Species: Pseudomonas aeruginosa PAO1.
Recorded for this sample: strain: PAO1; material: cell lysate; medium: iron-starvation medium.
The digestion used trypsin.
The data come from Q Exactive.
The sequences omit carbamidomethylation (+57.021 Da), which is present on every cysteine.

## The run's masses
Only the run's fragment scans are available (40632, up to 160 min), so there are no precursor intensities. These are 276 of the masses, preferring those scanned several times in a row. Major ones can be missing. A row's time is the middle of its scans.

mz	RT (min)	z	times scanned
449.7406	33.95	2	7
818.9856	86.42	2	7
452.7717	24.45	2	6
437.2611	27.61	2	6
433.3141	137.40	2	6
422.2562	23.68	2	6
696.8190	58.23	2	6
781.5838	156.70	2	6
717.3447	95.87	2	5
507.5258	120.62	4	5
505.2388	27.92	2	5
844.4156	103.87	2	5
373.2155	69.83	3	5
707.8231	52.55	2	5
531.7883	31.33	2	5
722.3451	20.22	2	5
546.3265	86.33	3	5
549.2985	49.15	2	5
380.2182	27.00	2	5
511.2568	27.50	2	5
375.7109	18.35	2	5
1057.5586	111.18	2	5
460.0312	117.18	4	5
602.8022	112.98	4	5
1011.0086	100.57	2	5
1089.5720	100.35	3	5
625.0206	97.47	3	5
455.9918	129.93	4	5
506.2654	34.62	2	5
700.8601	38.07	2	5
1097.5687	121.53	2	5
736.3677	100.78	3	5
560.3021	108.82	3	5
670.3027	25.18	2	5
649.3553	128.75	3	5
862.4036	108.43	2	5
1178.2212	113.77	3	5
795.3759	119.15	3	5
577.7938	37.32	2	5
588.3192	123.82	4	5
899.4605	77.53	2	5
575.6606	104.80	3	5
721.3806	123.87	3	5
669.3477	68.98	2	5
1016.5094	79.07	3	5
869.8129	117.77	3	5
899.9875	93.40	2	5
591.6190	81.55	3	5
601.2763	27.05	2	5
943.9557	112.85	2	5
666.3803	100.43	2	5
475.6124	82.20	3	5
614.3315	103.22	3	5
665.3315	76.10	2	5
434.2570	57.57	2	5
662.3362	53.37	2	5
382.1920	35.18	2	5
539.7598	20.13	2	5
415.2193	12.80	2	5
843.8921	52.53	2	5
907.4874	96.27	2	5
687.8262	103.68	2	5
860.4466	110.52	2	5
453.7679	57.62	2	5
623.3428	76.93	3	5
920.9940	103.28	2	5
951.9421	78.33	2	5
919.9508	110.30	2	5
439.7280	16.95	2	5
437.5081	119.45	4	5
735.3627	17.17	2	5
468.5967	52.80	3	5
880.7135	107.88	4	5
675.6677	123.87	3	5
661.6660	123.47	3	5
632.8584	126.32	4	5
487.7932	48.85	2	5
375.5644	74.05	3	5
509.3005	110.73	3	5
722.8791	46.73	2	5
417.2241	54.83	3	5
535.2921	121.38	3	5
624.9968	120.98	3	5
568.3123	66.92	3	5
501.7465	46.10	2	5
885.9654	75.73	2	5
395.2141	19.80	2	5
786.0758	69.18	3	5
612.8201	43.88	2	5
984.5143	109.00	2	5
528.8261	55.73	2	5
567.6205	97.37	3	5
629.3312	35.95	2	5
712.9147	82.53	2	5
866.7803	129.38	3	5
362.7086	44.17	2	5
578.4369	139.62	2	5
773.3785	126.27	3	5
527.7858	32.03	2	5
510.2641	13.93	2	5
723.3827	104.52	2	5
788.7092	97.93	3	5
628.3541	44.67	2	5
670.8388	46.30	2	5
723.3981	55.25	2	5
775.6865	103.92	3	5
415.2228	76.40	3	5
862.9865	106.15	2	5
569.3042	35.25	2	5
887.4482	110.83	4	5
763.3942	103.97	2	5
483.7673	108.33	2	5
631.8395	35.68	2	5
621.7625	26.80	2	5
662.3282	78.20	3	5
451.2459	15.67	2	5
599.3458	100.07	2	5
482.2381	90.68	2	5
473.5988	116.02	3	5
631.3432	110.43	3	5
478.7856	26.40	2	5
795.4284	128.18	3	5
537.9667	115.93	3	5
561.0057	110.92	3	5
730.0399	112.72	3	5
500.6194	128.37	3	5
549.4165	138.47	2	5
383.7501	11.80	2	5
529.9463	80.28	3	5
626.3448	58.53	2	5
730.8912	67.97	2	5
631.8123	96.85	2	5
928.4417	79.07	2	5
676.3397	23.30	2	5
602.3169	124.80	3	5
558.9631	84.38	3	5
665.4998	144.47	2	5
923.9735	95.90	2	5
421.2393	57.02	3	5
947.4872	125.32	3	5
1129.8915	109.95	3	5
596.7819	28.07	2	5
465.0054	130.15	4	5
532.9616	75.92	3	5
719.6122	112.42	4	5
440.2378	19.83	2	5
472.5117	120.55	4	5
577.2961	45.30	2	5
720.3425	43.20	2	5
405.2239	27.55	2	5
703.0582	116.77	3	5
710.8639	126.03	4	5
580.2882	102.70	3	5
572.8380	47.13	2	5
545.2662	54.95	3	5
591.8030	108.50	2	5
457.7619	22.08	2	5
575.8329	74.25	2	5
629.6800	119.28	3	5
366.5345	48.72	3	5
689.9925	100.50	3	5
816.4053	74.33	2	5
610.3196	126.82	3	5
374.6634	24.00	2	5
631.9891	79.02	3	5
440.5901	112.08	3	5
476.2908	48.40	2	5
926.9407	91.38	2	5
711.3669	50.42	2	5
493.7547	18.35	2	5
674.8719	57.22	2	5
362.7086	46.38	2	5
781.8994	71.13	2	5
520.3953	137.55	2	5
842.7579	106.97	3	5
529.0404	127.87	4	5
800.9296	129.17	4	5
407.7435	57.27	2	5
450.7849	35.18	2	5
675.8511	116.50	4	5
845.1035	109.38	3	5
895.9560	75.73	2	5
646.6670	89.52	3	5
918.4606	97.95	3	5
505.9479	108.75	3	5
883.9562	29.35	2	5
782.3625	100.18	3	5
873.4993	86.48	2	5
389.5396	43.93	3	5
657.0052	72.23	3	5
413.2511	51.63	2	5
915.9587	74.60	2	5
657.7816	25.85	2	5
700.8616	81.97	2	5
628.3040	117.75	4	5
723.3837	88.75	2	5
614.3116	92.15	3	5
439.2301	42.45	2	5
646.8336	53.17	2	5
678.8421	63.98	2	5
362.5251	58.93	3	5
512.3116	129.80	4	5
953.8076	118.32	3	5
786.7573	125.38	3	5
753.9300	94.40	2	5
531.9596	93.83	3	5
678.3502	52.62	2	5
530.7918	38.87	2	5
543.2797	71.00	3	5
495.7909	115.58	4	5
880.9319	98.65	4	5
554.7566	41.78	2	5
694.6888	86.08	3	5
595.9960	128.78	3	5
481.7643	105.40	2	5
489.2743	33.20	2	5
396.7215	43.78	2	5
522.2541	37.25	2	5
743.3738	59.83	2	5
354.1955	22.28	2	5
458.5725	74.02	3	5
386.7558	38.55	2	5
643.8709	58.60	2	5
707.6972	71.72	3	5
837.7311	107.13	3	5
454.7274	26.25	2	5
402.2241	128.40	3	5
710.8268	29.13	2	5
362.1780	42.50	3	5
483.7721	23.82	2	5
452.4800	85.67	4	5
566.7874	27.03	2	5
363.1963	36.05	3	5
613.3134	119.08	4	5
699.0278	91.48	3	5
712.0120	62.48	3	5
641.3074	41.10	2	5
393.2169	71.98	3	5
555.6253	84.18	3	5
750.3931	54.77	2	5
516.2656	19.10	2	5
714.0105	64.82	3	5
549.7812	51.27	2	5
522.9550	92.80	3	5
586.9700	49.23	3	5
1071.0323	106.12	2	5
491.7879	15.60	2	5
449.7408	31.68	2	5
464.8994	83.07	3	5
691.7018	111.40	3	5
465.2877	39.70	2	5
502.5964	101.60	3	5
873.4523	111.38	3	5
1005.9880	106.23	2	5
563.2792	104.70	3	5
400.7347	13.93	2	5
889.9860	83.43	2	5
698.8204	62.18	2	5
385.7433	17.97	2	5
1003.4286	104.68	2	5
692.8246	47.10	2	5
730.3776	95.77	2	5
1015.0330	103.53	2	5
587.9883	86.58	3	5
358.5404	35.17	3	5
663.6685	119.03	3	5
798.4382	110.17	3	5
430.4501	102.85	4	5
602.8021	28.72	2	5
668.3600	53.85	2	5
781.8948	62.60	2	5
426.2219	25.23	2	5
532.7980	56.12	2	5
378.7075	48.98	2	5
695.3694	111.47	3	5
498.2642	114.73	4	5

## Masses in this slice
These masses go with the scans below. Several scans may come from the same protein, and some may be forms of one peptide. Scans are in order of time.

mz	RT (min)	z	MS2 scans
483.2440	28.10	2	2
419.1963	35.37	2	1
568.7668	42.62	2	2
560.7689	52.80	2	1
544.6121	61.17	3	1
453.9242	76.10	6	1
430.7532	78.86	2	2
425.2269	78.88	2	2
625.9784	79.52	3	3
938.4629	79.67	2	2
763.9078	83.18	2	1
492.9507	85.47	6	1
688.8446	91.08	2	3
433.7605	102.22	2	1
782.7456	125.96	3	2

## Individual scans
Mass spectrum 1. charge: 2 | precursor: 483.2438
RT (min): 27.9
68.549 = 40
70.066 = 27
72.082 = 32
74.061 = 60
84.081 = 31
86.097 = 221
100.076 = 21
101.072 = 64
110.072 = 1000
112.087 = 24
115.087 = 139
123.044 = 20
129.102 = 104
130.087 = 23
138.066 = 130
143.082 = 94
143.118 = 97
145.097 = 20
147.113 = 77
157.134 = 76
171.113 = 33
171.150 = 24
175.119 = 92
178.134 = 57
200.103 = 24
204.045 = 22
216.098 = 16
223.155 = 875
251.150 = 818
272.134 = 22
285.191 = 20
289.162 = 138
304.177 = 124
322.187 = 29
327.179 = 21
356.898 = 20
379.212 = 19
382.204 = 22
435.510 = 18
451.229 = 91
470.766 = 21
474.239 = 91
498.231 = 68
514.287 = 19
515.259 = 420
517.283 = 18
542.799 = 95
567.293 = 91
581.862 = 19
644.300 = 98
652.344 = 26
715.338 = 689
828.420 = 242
Explained peaks: 175.12 (y1), 289.16 (y3), 515.26 (y5), 644.30 (y6), 715.34 (y7), 828.42 (y8), 251.15 (b2), 322.19 (b3), 451.23 (b4), 272.13 (y3-NH3), 498.23 (y5-NH3), 304.18 (b3-H2O), 223.16 (a2), 474.24 (precursor-H2O++), 70.07 (Imm-P), 86.10 (Imm-L/I), 110.07 (Imm-H), 112.09 (Imm-R-NH3)
Peptide candidates:
1. HLAEPEGGR [99%]

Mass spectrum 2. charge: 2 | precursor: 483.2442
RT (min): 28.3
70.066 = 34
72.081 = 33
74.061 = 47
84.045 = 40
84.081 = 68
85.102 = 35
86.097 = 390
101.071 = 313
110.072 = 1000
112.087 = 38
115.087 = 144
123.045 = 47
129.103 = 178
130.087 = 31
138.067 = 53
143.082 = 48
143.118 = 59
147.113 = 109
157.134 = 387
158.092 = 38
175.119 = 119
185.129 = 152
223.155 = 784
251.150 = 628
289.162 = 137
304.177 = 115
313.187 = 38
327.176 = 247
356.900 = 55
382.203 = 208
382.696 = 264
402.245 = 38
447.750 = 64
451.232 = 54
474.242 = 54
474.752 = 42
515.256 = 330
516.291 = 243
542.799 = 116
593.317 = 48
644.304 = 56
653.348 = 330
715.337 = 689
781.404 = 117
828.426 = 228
Same precursor as scan 1 and at about the same time. Shared peaks include scan 1's b2, b4, y1, y3, y5, y6, y7 and y8.
Explained peaks: 175.12 (y1), 289.16 (y3), 515.26 (y5), 644.30 (y6), 715.34 (y7), 828.43 (y8), 251.15 (b2), 451.23 (b4), 158.09 (y1-NH3), 304.18 (b3-H2O), 223.16 (a2), 474.24 (precursor-H2O++), 70.07 (Imm-P), 84.05 (Imm-E-H2O), 86.10 (Imm-L/I), 110.07 (Imm-H), 112.09 (Imm-R-NH3)
Peptide candidates:
1. HLAEPEGGR [99%]
Probable second peptide in the scan: ALQHNLNR, 2+, precursor 483.27. Ions: 185.13 (b2), 313.19 (b3), 402.25 (y3), 516.29 (y4), 653.35 (y5), 781.40 (y6)

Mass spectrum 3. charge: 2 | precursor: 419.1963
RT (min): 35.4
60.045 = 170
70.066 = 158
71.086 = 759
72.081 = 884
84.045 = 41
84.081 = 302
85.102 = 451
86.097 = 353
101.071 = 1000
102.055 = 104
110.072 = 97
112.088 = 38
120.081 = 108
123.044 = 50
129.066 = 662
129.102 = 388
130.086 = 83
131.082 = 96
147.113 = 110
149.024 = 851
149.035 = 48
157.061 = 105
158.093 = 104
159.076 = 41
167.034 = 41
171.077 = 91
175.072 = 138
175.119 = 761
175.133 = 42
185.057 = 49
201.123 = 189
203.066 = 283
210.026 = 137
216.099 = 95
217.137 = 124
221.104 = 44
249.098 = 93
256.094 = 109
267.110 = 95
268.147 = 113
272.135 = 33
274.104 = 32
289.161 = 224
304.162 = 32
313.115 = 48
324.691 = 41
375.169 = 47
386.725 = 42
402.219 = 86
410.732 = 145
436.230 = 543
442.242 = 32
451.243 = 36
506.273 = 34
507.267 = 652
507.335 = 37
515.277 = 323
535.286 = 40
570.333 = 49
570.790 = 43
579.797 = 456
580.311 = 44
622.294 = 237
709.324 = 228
Explained peaks: 175.12 (y1), 289.16 (y2), 436.23 (y3), 507.27 (y4), 622.29 (y5), 709.32 (y6), 129.07 (b2), 216.10 (b3), 158.09 (y1-NH3), 272.14 (y2-NH3), 313.12 (b4-H2O), 101.07 (a2), 256.09 (internal-ASD-H2O), 274.10 (internal-ASD), 60.05 (Imm-S), 112.09 (Imm-R-NH3), 120.08 (Imm-F)
Peptide candidates:
1. GASDAFNR [99%]

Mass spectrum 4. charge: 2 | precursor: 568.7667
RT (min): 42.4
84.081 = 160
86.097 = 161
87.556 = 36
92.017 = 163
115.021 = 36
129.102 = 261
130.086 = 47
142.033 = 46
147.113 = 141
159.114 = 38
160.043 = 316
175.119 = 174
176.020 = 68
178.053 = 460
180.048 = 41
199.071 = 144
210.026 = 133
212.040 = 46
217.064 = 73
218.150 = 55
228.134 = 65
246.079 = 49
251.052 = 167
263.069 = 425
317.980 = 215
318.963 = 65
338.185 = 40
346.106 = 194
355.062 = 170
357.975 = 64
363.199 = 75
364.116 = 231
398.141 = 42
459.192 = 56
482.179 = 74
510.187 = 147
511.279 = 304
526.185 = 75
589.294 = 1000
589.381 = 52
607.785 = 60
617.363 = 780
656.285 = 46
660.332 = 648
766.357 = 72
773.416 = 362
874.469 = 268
Explained peaks: 175.12 (y1), 363.20 (y3), 589.29 (y5), 660.33 (y6), 773.42 (y7), 874.47 (y8), 263.07 (b2), 364.12 (b3), 199.07 (b2-CH4SO), 346.11 (b3-H2O), 459.19 (b4-H2O), 86.10 (Imm-L/I)
Peptide candidates:
1. M[+15.9949]DTLAPESTR [99%]

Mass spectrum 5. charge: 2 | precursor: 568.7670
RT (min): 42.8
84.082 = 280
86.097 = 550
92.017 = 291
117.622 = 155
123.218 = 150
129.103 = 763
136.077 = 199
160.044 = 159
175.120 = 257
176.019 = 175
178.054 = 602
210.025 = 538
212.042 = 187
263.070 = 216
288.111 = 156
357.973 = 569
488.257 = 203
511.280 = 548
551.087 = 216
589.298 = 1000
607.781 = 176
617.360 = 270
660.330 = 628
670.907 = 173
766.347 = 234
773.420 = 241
Same precursor as scan 4 and at about the same time. The peaks in common include that scan's b2, y1, y5, y6 and y7.
Explained peaks: 175.12 (y1), 589.30 (y5), 660.33 (y6), 773.42 (y7), 263.07 (b2), 86.10 (Imm-L/I)
Peptide candidates:
1. M[+15.9949]DTLAPESTR [99%]

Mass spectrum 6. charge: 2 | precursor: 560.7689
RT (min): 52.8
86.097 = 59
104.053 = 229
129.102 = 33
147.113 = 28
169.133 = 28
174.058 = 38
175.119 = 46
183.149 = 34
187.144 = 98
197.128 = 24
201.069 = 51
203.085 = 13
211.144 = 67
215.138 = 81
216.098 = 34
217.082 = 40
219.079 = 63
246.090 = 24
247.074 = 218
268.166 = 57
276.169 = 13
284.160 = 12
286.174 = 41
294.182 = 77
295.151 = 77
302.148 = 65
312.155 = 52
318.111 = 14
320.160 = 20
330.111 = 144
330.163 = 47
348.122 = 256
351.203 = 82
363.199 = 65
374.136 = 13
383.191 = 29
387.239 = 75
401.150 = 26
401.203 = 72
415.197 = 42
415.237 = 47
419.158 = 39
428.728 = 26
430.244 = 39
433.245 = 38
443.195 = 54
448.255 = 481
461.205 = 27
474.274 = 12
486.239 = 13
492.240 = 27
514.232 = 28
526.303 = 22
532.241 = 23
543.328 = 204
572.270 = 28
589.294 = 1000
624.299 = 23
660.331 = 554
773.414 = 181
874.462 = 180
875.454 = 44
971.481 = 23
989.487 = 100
Against scan 4, the neutral mass is about 16.00 Da lighter. Shared peaks include scan 4's y1, y3, y5, y6, y7 and y8. Shifted by that mass: that scan's b2 to 247.07, b3 to 348.12.
Explained peaks: 175.12 (y1), 276.17 (y2), 363.20 (y3), 492.24 (y4), 589.29 (y5), 295.15 (y5++), 660.33 (y6), 773.41 (y7), 874.46 (y8), 989.49 (y9), 247.07 (b2), 348.12 (b3), 461.21 (b4), 532.24 (b5), 572.27 (y5-NH3), 428.73 (y8-H2O++), 971.48 (y9-H2O), 486.24 (y9-H2O++), 330.11 (b3-H2O), 443.20 (b4-H2O), 514.23 (b5-H2O), 219.08 (a2), 187.14 (internal-TL-CO), 197.13 (internal-TL-H2O), 215.14 (internal-TL), 217.08 (internal-DT), 268.17 (internal-TLA-H2O), 286.17 (internal-TLA), 312.16 (internal-DTL-H2O), 330.16 (internal-DTL), 401.20 (internal-DTLA), 86.10 (Imm-L/I), 104.05 (Imm-M)
Peptide candidates:
1. MDTLAPESTR [99%]

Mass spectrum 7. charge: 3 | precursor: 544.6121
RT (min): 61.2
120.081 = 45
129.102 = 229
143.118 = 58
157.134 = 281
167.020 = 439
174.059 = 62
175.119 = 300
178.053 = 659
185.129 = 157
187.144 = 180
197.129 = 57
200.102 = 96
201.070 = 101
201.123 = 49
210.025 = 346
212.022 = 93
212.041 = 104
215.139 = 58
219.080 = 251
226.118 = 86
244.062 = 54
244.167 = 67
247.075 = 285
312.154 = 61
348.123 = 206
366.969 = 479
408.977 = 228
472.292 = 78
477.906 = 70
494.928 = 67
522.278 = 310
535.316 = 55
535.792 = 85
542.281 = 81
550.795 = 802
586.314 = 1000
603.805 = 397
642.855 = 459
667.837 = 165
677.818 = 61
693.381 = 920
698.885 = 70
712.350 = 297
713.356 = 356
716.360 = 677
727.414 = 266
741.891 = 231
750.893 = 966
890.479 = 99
Against scan 6, this peptide measures about 511.29 Da heavier. Shared peaks include that scan's b2, b3 and y1. Shifted by that mass, divided by the ion's charge: that scan's y5++ to 550.80 (y9++ here).
Explained peaks: 175.12 (y1), 550.80 (y9++), 586.31 (y10++), 642.86 (y11++), 693.38 (y12++), 750.89 (y13++), 247.08 (b2), 348.12 (b3), 542.28 (y9-NH3++), 741.89 (y13-H2O++), 219.08 (a2), 157.13 (internal-LA-CO), 185.13 (internal-LA), 187.14 (internal-TL-CO), 197.13 (internal-TL-H2O), 215.14 (internal-TL)
Peptide candidates:
1. MDTLAPESTRQNLR [90%]

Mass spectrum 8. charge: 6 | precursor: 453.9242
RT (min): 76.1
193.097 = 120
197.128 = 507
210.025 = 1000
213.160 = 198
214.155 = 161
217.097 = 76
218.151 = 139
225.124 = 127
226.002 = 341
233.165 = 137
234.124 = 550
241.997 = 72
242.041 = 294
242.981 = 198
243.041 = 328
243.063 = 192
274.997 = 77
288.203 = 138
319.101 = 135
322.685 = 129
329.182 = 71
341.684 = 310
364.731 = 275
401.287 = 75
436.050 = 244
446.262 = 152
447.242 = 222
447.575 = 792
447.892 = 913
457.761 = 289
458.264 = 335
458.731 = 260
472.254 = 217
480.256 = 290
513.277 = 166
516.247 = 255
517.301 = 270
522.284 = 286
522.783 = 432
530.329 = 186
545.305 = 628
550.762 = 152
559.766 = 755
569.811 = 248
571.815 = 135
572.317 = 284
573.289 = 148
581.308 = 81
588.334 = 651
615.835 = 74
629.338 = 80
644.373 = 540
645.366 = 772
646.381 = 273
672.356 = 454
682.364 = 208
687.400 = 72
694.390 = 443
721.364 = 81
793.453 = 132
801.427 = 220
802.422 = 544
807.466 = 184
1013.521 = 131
Explained peaks: none made
Peptide candidates: no peptide assigned
Some peaks fit a peptide that may have been co-isolated: VTKEDVVAAVEAK, 3+, precursor 453.59. Ions: 218.15 (y2), 446.26 (y4), 458.26 (b4), 517.30 (y5), 573.29 (b5), 588.33 (y6), 672.36 (b6), 687.40 (y7)

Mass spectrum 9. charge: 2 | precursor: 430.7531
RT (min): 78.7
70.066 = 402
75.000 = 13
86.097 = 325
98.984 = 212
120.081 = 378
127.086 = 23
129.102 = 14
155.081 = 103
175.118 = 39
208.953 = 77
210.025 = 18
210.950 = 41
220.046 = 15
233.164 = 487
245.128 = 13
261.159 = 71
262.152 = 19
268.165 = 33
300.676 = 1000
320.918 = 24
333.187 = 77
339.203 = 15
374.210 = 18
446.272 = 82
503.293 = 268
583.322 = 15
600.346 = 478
Explained peaks: 175.12 (y1), 262.15 (y2), 333.19 (y3), 446.27 (y4), 503.29 (y5), 600.35 (y6), 300.68 (y6++), 374.21 (y7++), 261.16 (b2), 245.13 (y2-NH3), 583.32 (y6-NH3), 233.16 (a2), 127.09 (internal-PG-CO), 155.08 (internal-PG), 268.17 (internal-PGL), 339.20 (internal-PGLA), 70.07 (Imm-P), 86.10 (Imm-L/I), 120.08 (Imm-F)
Peptide candidates:
1. LFPGLASR [99%]

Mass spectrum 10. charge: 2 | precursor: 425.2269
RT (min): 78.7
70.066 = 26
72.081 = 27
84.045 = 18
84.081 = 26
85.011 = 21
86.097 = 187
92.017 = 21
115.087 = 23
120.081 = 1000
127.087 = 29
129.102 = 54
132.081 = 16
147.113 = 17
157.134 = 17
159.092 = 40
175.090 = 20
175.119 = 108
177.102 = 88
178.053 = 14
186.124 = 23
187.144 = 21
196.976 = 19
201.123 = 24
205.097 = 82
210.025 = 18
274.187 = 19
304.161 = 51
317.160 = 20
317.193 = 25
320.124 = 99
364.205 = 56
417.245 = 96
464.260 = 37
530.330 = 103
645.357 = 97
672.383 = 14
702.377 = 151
Explained peaks: 175.12 (y1), 304.16 (y2), 417.25 (y3), 530.33 (y4), 645.36 (y5), 702.38 (y6), 205.10 (b2), 320.12 (b3), 177.10 (a2), 84.05 (Imm-E-H2O), 86.10 (Imm-L/I), 120.08 (Imm-F)
Peptide candidates:
1. FGDLLER [99%]

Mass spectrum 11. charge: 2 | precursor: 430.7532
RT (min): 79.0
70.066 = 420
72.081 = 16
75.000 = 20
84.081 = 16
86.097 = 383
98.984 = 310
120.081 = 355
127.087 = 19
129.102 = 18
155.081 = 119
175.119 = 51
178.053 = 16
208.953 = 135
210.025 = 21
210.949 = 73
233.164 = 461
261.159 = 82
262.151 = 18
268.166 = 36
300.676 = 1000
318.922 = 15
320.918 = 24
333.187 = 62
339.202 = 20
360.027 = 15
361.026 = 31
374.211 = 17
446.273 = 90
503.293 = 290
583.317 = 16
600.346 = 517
Same precursor as scan 9 and at about the same time. Recurring here: scan 9's y1, y2, y3, y4, y5, y6, y6++ and y7++.
Explained peaks: 175.12 (y1), 262.15 (y2), 333.19 (y3), 446.27 (y4), 503.29 (y5), 600.35 (y6), 300.68 (y6++), 374.21 (y7++), 261.16 (b2), 583.32 (y6-NH3), 233.16 (a2), 127.09 (internal-PG-CO), 155.08 (internal-PG), 268.17 (internal-PGL), 339.20 (internal-PGLA), 70.07 (Imm-P), 86.10 (Imm-L/I), 120.08 (Imm-F)
Peptide candidates:
1. LFPGLASR [99%]

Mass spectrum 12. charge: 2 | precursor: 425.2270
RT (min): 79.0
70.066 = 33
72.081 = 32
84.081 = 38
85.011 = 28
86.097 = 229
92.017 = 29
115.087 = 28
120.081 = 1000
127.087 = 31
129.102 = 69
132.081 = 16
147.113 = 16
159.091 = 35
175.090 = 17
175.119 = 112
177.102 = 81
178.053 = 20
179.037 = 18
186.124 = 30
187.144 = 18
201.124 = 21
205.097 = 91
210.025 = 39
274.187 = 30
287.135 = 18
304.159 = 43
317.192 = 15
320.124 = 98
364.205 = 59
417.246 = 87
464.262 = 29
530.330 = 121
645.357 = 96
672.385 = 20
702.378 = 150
The same precursor as scan 10 and at about the same time. Recurring here: scan 10's b2, b3, y1, y2, y3, y4, y5 and y6.
Explained peaks: 175.12 (y1), 304.16 (y2), 417.25 (y3), 530.33 (y4), 645.36 (y5), 702.38 (y6), 205.10 (b2), 320.12 (b3), 287.14 (y2-NH3), 177.10 (a2), 86.10 (Imm-L/I), 120.08 (Imm-F)
Peptide candidates:
1. FGDLLER [99%]

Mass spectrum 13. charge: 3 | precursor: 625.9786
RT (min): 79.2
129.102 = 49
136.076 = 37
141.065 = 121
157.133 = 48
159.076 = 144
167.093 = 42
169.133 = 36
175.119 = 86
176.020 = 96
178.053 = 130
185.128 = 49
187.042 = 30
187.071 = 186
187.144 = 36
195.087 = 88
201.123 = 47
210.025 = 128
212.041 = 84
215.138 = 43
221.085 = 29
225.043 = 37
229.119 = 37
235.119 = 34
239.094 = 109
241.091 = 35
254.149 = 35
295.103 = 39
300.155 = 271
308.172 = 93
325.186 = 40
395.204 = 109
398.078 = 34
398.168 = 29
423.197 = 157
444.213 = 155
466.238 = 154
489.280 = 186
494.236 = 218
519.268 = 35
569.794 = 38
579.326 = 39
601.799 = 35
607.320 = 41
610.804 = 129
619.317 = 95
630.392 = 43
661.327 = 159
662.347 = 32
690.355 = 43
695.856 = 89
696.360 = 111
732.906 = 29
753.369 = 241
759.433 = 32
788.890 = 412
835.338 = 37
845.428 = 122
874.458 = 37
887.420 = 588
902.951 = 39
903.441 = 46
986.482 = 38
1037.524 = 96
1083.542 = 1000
Explained peaks: 175.12 (y1), 489.28 (y4), 661.33 (y6), 887.42 (y8), 444.21 (y8++), 986.48 (y9), 1083.54 (y10), 610.80 (y11++), 695.86 (y13++), 753.37 (y14++), 788.89 (y15++), 845.43 (y16++), 902.95 (y17++), 187.07 (b2), 300.16 (b3), 601.80 (y11-H2O++), 159.08 (a2), 157.13 (internal-LA-CO), 167.09 (internal-GH-CO), 185.13 (internal-LA), 195.09 (internal-GH), 201.12 (internal-DL-CO), 229.12 (internal-DL), 235.12 (internal-HP), 308.17 (internal-LGH), 423.20 (internal-DLGH), 696.36 (y13++ 13C)
Peptide candidates:
1. ADLADLGHPVPEGDQSVR [99%]
Probable second peptide in the scan: LTYDEVLDRK, 2+, precursor 626.33. Ions: 215.14 (b2), 630.39 (y5), 759.43 (y6), 874.46 (y7), 1037.52 (y8)

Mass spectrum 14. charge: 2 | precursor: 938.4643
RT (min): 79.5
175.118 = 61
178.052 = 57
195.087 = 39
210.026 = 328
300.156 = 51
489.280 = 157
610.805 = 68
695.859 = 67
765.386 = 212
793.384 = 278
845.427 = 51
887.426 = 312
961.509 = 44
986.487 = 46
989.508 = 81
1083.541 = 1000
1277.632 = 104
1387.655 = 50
Same neutral mass as scan 13, in a different charge state and at about the same time. The peaks in common include scan 13's y1, y4, y8, y9, y10, y11++, y13++ and y16++.
Explained peaks: 175.12 (y1), 489.28 (y4), 887.43 (y8), 986.49 (y9), 1083.54 (y10), 610.81 (y11++), 1277.63 (y12), 695.86 (y13++), 845.43 (y16++), 300.16 (b3), 793.38 (b8), 989.51 (b10), 1387.66 (b14), 765.39 (a8), 961.51 (a10), 195.09 (internal-GH)
Peptide candidates:
1. ADLADLGHPVPEGDQSVR [99%]

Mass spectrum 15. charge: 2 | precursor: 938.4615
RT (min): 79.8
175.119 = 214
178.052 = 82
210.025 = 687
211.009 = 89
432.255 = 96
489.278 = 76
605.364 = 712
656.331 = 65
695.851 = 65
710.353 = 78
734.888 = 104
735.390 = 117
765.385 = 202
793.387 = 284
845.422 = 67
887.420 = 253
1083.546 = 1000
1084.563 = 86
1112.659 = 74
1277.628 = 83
Same neutral mass as scan 13, in a different charge state. The peaks in common include that scan's y1, y4, y8, y10, y13++ and y16++.
Explained peaks: 175.12 (y1), 489.28 (y4), 887.42 (y8), 1083.55 (y10), 1277.63 (y12), 695.85 (y13++), 845.42 (y16++), 656.33 (b7), 793.39 (b8), 765.39 (a8)
Peptide candidates:
1. ADLADLGHPVPEGDQSVR [90%]

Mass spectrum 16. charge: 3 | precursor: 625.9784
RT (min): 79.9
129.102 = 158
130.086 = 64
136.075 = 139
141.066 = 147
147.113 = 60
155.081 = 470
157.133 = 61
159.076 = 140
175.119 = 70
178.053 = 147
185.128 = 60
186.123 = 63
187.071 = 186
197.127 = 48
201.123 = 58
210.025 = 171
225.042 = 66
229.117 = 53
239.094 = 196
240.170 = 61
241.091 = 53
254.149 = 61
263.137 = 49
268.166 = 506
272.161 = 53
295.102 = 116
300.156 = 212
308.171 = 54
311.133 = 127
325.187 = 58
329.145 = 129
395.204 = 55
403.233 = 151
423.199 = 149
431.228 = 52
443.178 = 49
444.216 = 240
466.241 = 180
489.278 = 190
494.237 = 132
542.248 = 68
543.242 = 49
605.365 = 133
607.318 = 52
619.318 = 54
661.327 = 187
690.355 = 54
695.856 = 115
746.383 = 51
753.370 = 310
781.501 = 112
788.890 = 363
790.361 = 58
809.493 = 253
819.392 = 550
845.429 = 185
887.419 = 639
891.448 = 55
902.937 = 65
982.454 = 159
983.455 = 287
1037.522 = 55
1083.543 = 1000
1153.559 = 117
Same precursor as scan 13. The peaks in common include that scan's y8, y8++, y10, y13++, y14++, y15++, y16++ and y17++.
Explained peaks: 175.12 (y1), 489.28 (y4), 661.33 (y6), 790.36 (y7), 887.42 (y8), 444.22 (y8++), 1083.54 (y10), 695.86 (y13++), 753.37 (y14++), 788.89 (y15++), 845.43 (y16++), 902.94 (y17++), 187.07 (b2), 300.16 (b3), 159.08 (a2), 272.16 (a3), 157.13 (internal-LA-CO), 185.13 (internal-LA), 197.13 (internal-PV), 201.12 (internal-DL-CO), 229.12 (internal-DL), 308.17 (internal-LGH), 423.20 (internal-DLGH)
Peptide candidates:
1. ADLADLGHPVPEGDQSVR [99%]

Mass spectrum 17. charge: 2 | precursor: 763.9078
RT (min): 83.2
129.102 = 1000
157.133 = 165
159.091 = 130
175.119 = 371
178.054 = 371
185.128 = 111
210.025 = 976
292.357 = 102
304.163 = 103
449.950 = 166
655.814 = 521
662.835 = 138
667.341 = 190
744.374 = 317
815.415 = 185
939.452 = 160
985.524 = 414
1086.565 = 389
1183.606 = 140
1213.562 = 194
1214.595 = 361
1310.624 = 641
Explained peaks: 175.12 (y1), 304.16 (y2), 744.37 (y6), 815.42 (y7), 985.52 (y9), 1086.57 (y10), 185.13 (b2), 662.84 (y12-H2O++), 157.13 (a2)
Peptide candidates:
1. ALQQTGLAGVHFER [99%]

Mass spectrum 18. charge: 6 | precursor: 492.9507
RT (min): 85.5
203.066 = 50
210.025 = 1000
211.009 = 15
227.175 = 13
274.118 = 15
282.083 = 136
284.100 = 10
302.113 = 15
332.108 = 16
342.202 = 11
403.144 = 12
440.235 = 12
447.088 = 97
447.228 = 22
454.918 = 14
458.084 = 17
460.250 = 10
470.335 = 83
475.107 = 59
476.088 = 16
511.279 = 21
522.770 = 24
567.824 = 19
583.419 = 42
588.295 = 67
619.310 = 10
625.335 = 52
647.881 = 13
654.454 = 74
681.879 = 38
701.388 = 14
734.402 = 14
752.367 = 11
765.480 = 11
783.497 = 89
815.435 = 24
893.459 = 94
Explained peaks: none made
Peptide candidates: no peptide assigned

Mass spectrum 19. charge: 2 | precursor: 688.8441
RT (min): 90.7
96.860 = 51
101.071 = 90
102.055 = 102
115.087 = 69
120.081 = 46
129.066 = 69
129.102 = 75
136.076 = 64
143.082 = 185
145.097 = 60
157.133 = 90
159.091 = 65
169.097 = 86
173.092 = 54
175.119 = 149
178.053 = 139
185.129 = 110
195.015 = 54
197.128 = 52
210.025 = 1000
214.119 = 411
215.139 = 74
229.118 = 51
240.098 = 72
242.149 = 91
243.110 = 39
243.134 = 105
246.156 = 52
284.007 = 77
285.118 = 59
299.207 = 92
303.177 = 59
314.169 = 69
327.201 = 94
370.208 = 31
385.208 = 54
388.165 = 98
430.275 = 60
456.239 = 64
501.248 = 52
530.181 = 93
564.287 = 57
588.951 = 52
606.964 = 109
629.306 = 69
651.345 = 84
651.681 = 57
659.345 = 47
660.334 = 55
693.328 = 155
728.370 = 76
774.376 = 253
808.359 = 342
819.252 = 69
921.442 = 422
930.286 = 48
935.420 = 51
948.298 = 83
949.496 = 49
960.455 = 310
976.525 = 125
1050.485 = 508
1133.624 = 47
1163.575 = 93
Explained peaks: 175.12 (y1), 246.16 (y2), 303.18 (y3), 564.29 (y5), 693.33 (y6), 808.36 (y7), 921.44 (y8), 1050.49 (y9), 1163.58 (y10), 143.08 (b2), 214.12 (b3), 327.20 (b4), 115.09 (a2), 299.21 (a4), 314.17 (internal-ALE), 385.21 (internal-AALE), 102.06 (Imm-E), 120.08 (Imm-F)
Peptide candidates:
1. AAALELDENFGAR [99%]

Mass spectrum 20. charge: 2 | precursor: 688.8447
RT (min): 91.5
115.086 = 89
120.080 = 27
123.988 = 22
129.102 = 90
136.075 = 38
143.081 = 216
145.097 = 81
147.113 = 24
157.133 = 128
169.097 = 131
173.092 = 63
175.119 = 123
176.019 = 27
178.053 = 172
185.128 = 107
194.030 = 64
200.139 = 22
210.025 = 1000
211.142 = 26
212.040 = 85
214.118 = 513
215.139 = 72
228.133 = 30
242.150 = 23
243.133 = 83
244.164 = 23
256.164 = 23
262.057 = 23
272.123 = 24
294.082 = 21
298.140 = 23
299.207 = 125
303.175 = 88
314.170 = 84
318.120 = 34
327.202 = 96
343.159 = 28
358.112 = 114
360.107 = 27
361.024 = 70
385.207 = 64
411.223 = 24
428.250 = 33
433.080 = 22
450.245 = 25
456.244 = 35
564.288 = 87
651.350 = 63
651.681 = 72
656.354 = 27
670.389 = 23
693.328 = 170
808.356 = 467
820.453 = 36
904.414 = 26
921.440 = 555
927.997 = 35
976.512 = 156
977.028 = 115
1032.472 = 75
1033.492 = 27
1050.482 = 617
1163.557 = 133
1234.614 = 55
The same precursor as scan 19. The peaks in common include that scan's y1, y3, y5, y6, y7, y8, y9 and y10.
Explained peaks: 175.12 (y1), 303.18 (y3), 450.25 (y4), 564.29 (y5), 693.33 (y6), 808.36 (y7), 921.44 (y8), 1050.48 (y9), 1163.56 (y10), 1234.61 (y11), 143.08 (b2), 214.12 (b3), 327.20 (b4), 456.24 (b5), 904.41 (y8-NH3), 1032.47 (y9-H2O), 115.09 (a2), 299.21 (a4), 428.25 (a5), 157.13 (internal-AL-CO), 185.13 (internal-AL), 215.14 (internal-LE-CO), 243.13 (internal-LE), 256.16 (internal-AAL), 314.17 (internal-ALE), 385.21 (internal-AALE), 120.08 (Imm-F)
Peptide candidates:
1. AAALELDENFGAR [99%]

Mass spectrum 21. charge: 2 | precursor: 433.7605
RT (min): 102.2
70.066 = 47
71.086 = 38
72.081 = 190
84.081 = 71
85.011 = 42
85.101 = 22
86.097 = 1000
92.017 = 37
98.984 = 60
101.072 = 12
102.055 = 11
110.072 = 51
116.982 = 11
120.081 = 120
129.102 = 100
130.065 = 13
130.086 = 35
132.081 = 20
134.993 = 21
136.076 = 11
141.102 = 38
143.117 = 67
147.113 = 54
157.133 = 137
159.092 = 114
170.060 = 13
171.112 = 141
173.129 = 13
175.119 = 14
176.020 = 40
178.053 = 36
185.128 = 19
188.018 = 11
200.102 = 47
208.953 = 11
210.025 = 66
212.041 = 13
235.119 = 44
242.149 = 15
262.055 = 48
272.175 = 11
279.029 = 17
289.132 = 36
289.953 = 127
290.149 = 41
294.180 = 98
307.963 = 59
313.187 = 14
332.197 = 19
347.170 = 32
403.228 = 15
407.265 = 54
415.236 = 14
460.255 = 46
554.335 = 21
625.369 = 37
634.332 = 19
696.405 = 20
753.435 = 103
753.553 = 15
Explained peaks: 147.11 (y1), 294.18 (y2), 407.27 (y3), 554.34 (y4), 625.37 (y5), 696.41 (y6), 753.44 (y7), 171.11 (b2), 242.15 (b3), 313.19 (b4), 460.26 (b5), 129.10 (y1-H2O), 130.09 (y1-NH3), 143.12 (a2), 200.10 (internal-GAA), 290.15 (internal-AAF), 332.20 (internal-AFL), 347.17 (internal-GAAF), 84.08 (Imm-K-NH3), 86.10 (Imm-L/I), 120.08 (Imm-F)
Peptide candidates:
1. LGAAFLFK [99%]

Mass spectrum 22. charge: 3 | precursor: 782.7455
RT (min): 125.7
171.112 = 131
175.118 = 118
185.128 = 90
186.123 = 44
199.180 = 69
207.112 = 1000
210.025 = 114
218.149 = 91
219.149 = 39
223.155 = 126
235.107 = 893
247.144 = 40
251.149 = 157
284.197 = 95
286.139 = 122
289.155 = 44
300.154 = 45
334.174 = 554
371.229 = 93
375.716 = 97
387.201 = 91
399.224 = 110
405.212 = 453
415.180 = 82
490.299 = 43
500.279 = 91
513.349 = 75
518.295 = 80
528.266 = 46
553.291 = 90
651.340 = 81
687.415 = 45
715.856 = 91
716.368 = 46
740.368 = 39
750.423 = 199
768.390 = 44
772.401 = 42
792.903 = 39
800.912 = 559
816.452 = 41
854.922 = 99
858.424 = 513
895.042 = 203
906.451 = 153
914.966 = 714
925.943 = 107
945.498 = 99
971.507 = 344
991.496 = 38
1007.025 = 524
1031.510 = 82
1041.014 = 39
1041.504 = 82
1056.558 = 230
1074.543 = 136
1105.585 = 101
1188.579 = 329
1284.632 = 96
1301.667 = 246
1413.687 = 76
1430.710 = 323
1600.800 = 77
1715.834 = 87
Explained peaks: 218.15 (y2), 687.42 (y6), 816.45 (y7), 945.50 (y8), 1074.54 (y9), 1188.58 (y10), 1301.67 (y11), 651.34 (y11++), 1430.71 (y12), 715.86 (y12++), 772.40 (y13++), 1600.80 (y14), 800.91 (y14++), 1715.83 (y15), 858.42 (y15++), 914.97 (y16++), 971.51 (y17++), 1007.03 (y18++), 1056.56 (y19++), 235.11 (b2), 334.17 (b3), 405.21 (b4), 518.30 (b5), 1284.63 (y11-NH3), 1413.69 (y12-NH3), 906.45 (y16-NH3++), 387.20 (b4-H2O), 207.11 (a2), 490.30 (a5), 171.11 (internal-VA), 185.13 (internal-AI), 219.15 (internal-FV-CO), 247.14 (internal-FV), 284.20 (internal-VAI), 286.14 (internal-LDG), 300.15 (internal-GIE), 399.22 (internal-ILDG), 415.18 (internal-DGIE)
Peptide candidates:
1. SFVAILDGIELNEEEERLAAK [99%]

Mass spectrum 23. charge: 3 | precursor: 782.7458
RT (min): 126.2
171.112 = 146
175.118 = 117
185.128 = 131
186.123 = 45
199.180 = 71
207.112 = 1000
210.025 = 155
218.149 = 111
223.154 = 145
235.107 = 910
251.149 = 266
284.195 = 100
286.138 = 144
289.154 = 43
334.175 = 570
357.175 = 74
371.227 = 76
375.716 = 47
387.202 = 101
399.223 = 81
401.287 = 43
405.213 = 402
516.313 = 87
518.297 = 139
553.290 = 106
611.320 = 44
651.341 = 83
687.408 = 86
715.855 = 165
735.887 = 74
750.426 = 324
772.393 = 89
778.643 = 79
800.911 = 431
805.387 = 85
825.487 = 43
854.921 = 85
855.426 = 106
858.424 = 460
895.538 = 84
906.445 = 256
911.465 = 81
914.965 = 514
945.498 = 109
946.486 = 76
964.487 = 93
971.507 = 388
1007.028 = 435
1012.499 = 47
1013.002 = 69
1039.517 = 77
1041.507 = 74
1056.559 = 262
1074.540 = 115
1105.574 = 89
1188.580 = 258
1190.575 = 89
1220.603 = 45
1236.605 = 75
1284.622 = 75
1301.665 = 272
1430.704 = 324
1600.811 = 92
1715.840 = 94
The same precursor as scan 22 and at about the same time. Recurring here: that scan's y14, y14++, y15, y15++, y16++, y17++, y18++ and y19++.
Explained peaks: 218.15 (y2), 687.41 (y6), 945.50 (y8), 1074.54 (y9), 1188.58 (y10), 1301.67 (y11), 651.34 (y11++), 1430.70 (y12), 715.86 (y12++), 772.39 (y13++), 1600.81 (y14), 800.91 (y14++), 1715.84 (y15), 858.42 (y15++), 914.97 (y16++), 971.51 (y17++), 1007.03 (y18++), 1056.56 (y19++), 235.11 (b2), 334.18 (b3), 405.21 (b4), 518.30 (b5), 906.45 (y16-NH3++), 387.20 (b4-H2O), 207.11 (a2), 171.11 (internal-VA), 185.13 (internal-AI), 284.20 (internal-VAI), 286.14 (internal-LDG), 357.18 (internal-ELN), 399.22 (internal-ILDG)
Peptide candidates:
1. SFVAILDGIELNEEEERLAAK [99%]

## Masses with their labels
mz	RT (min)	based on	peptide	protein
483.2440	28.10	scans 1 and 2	HLAEPEGGR	pigA
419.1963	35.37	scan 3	GASDAFNR	pigA
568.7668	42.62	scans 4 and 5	M[+15.9949]DTLAPESTR	pigA
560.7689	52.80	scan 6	MDTLAPESTR	pigA
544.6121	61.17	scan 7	MDTLAPESTRQNLR	pigA
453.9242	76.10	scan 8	unknown	-
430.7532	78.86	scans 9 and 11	LFPGLASR	pigA
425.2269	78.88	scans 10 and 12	FGDLLER	pigA
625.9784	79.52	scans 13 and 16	ADLADLGHPVPEGDQSVR	pigA
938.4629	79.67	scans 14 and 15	ADLADLGHPVPEGDQSVR	pigA
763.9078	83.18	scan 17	ALQQTGLAGVHFER	Type III effector protein (A0A071KXR5)
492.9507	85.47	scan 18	unknown	-
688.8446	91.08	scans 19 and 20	AAALELDENFGAR	pigA
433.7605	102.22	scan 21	LGAAFLFK	pigA
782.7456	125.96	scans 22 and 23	SFVAILDGIELNEEEERLAAK	pigA

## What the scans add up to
- Scans 1, 2, 3, 4, 5, 6, 7, 9, 10, 11, 12, 13, 14, 15, 16, 19, 20, 21, 22 and 23: 10 peptides of Heme oxygenase PigA (pigA, G3XCZ8). These scans cover residues 1-14, 71-78, 86-103, 124-131, 133-154 and 160-195 of its 198 residues.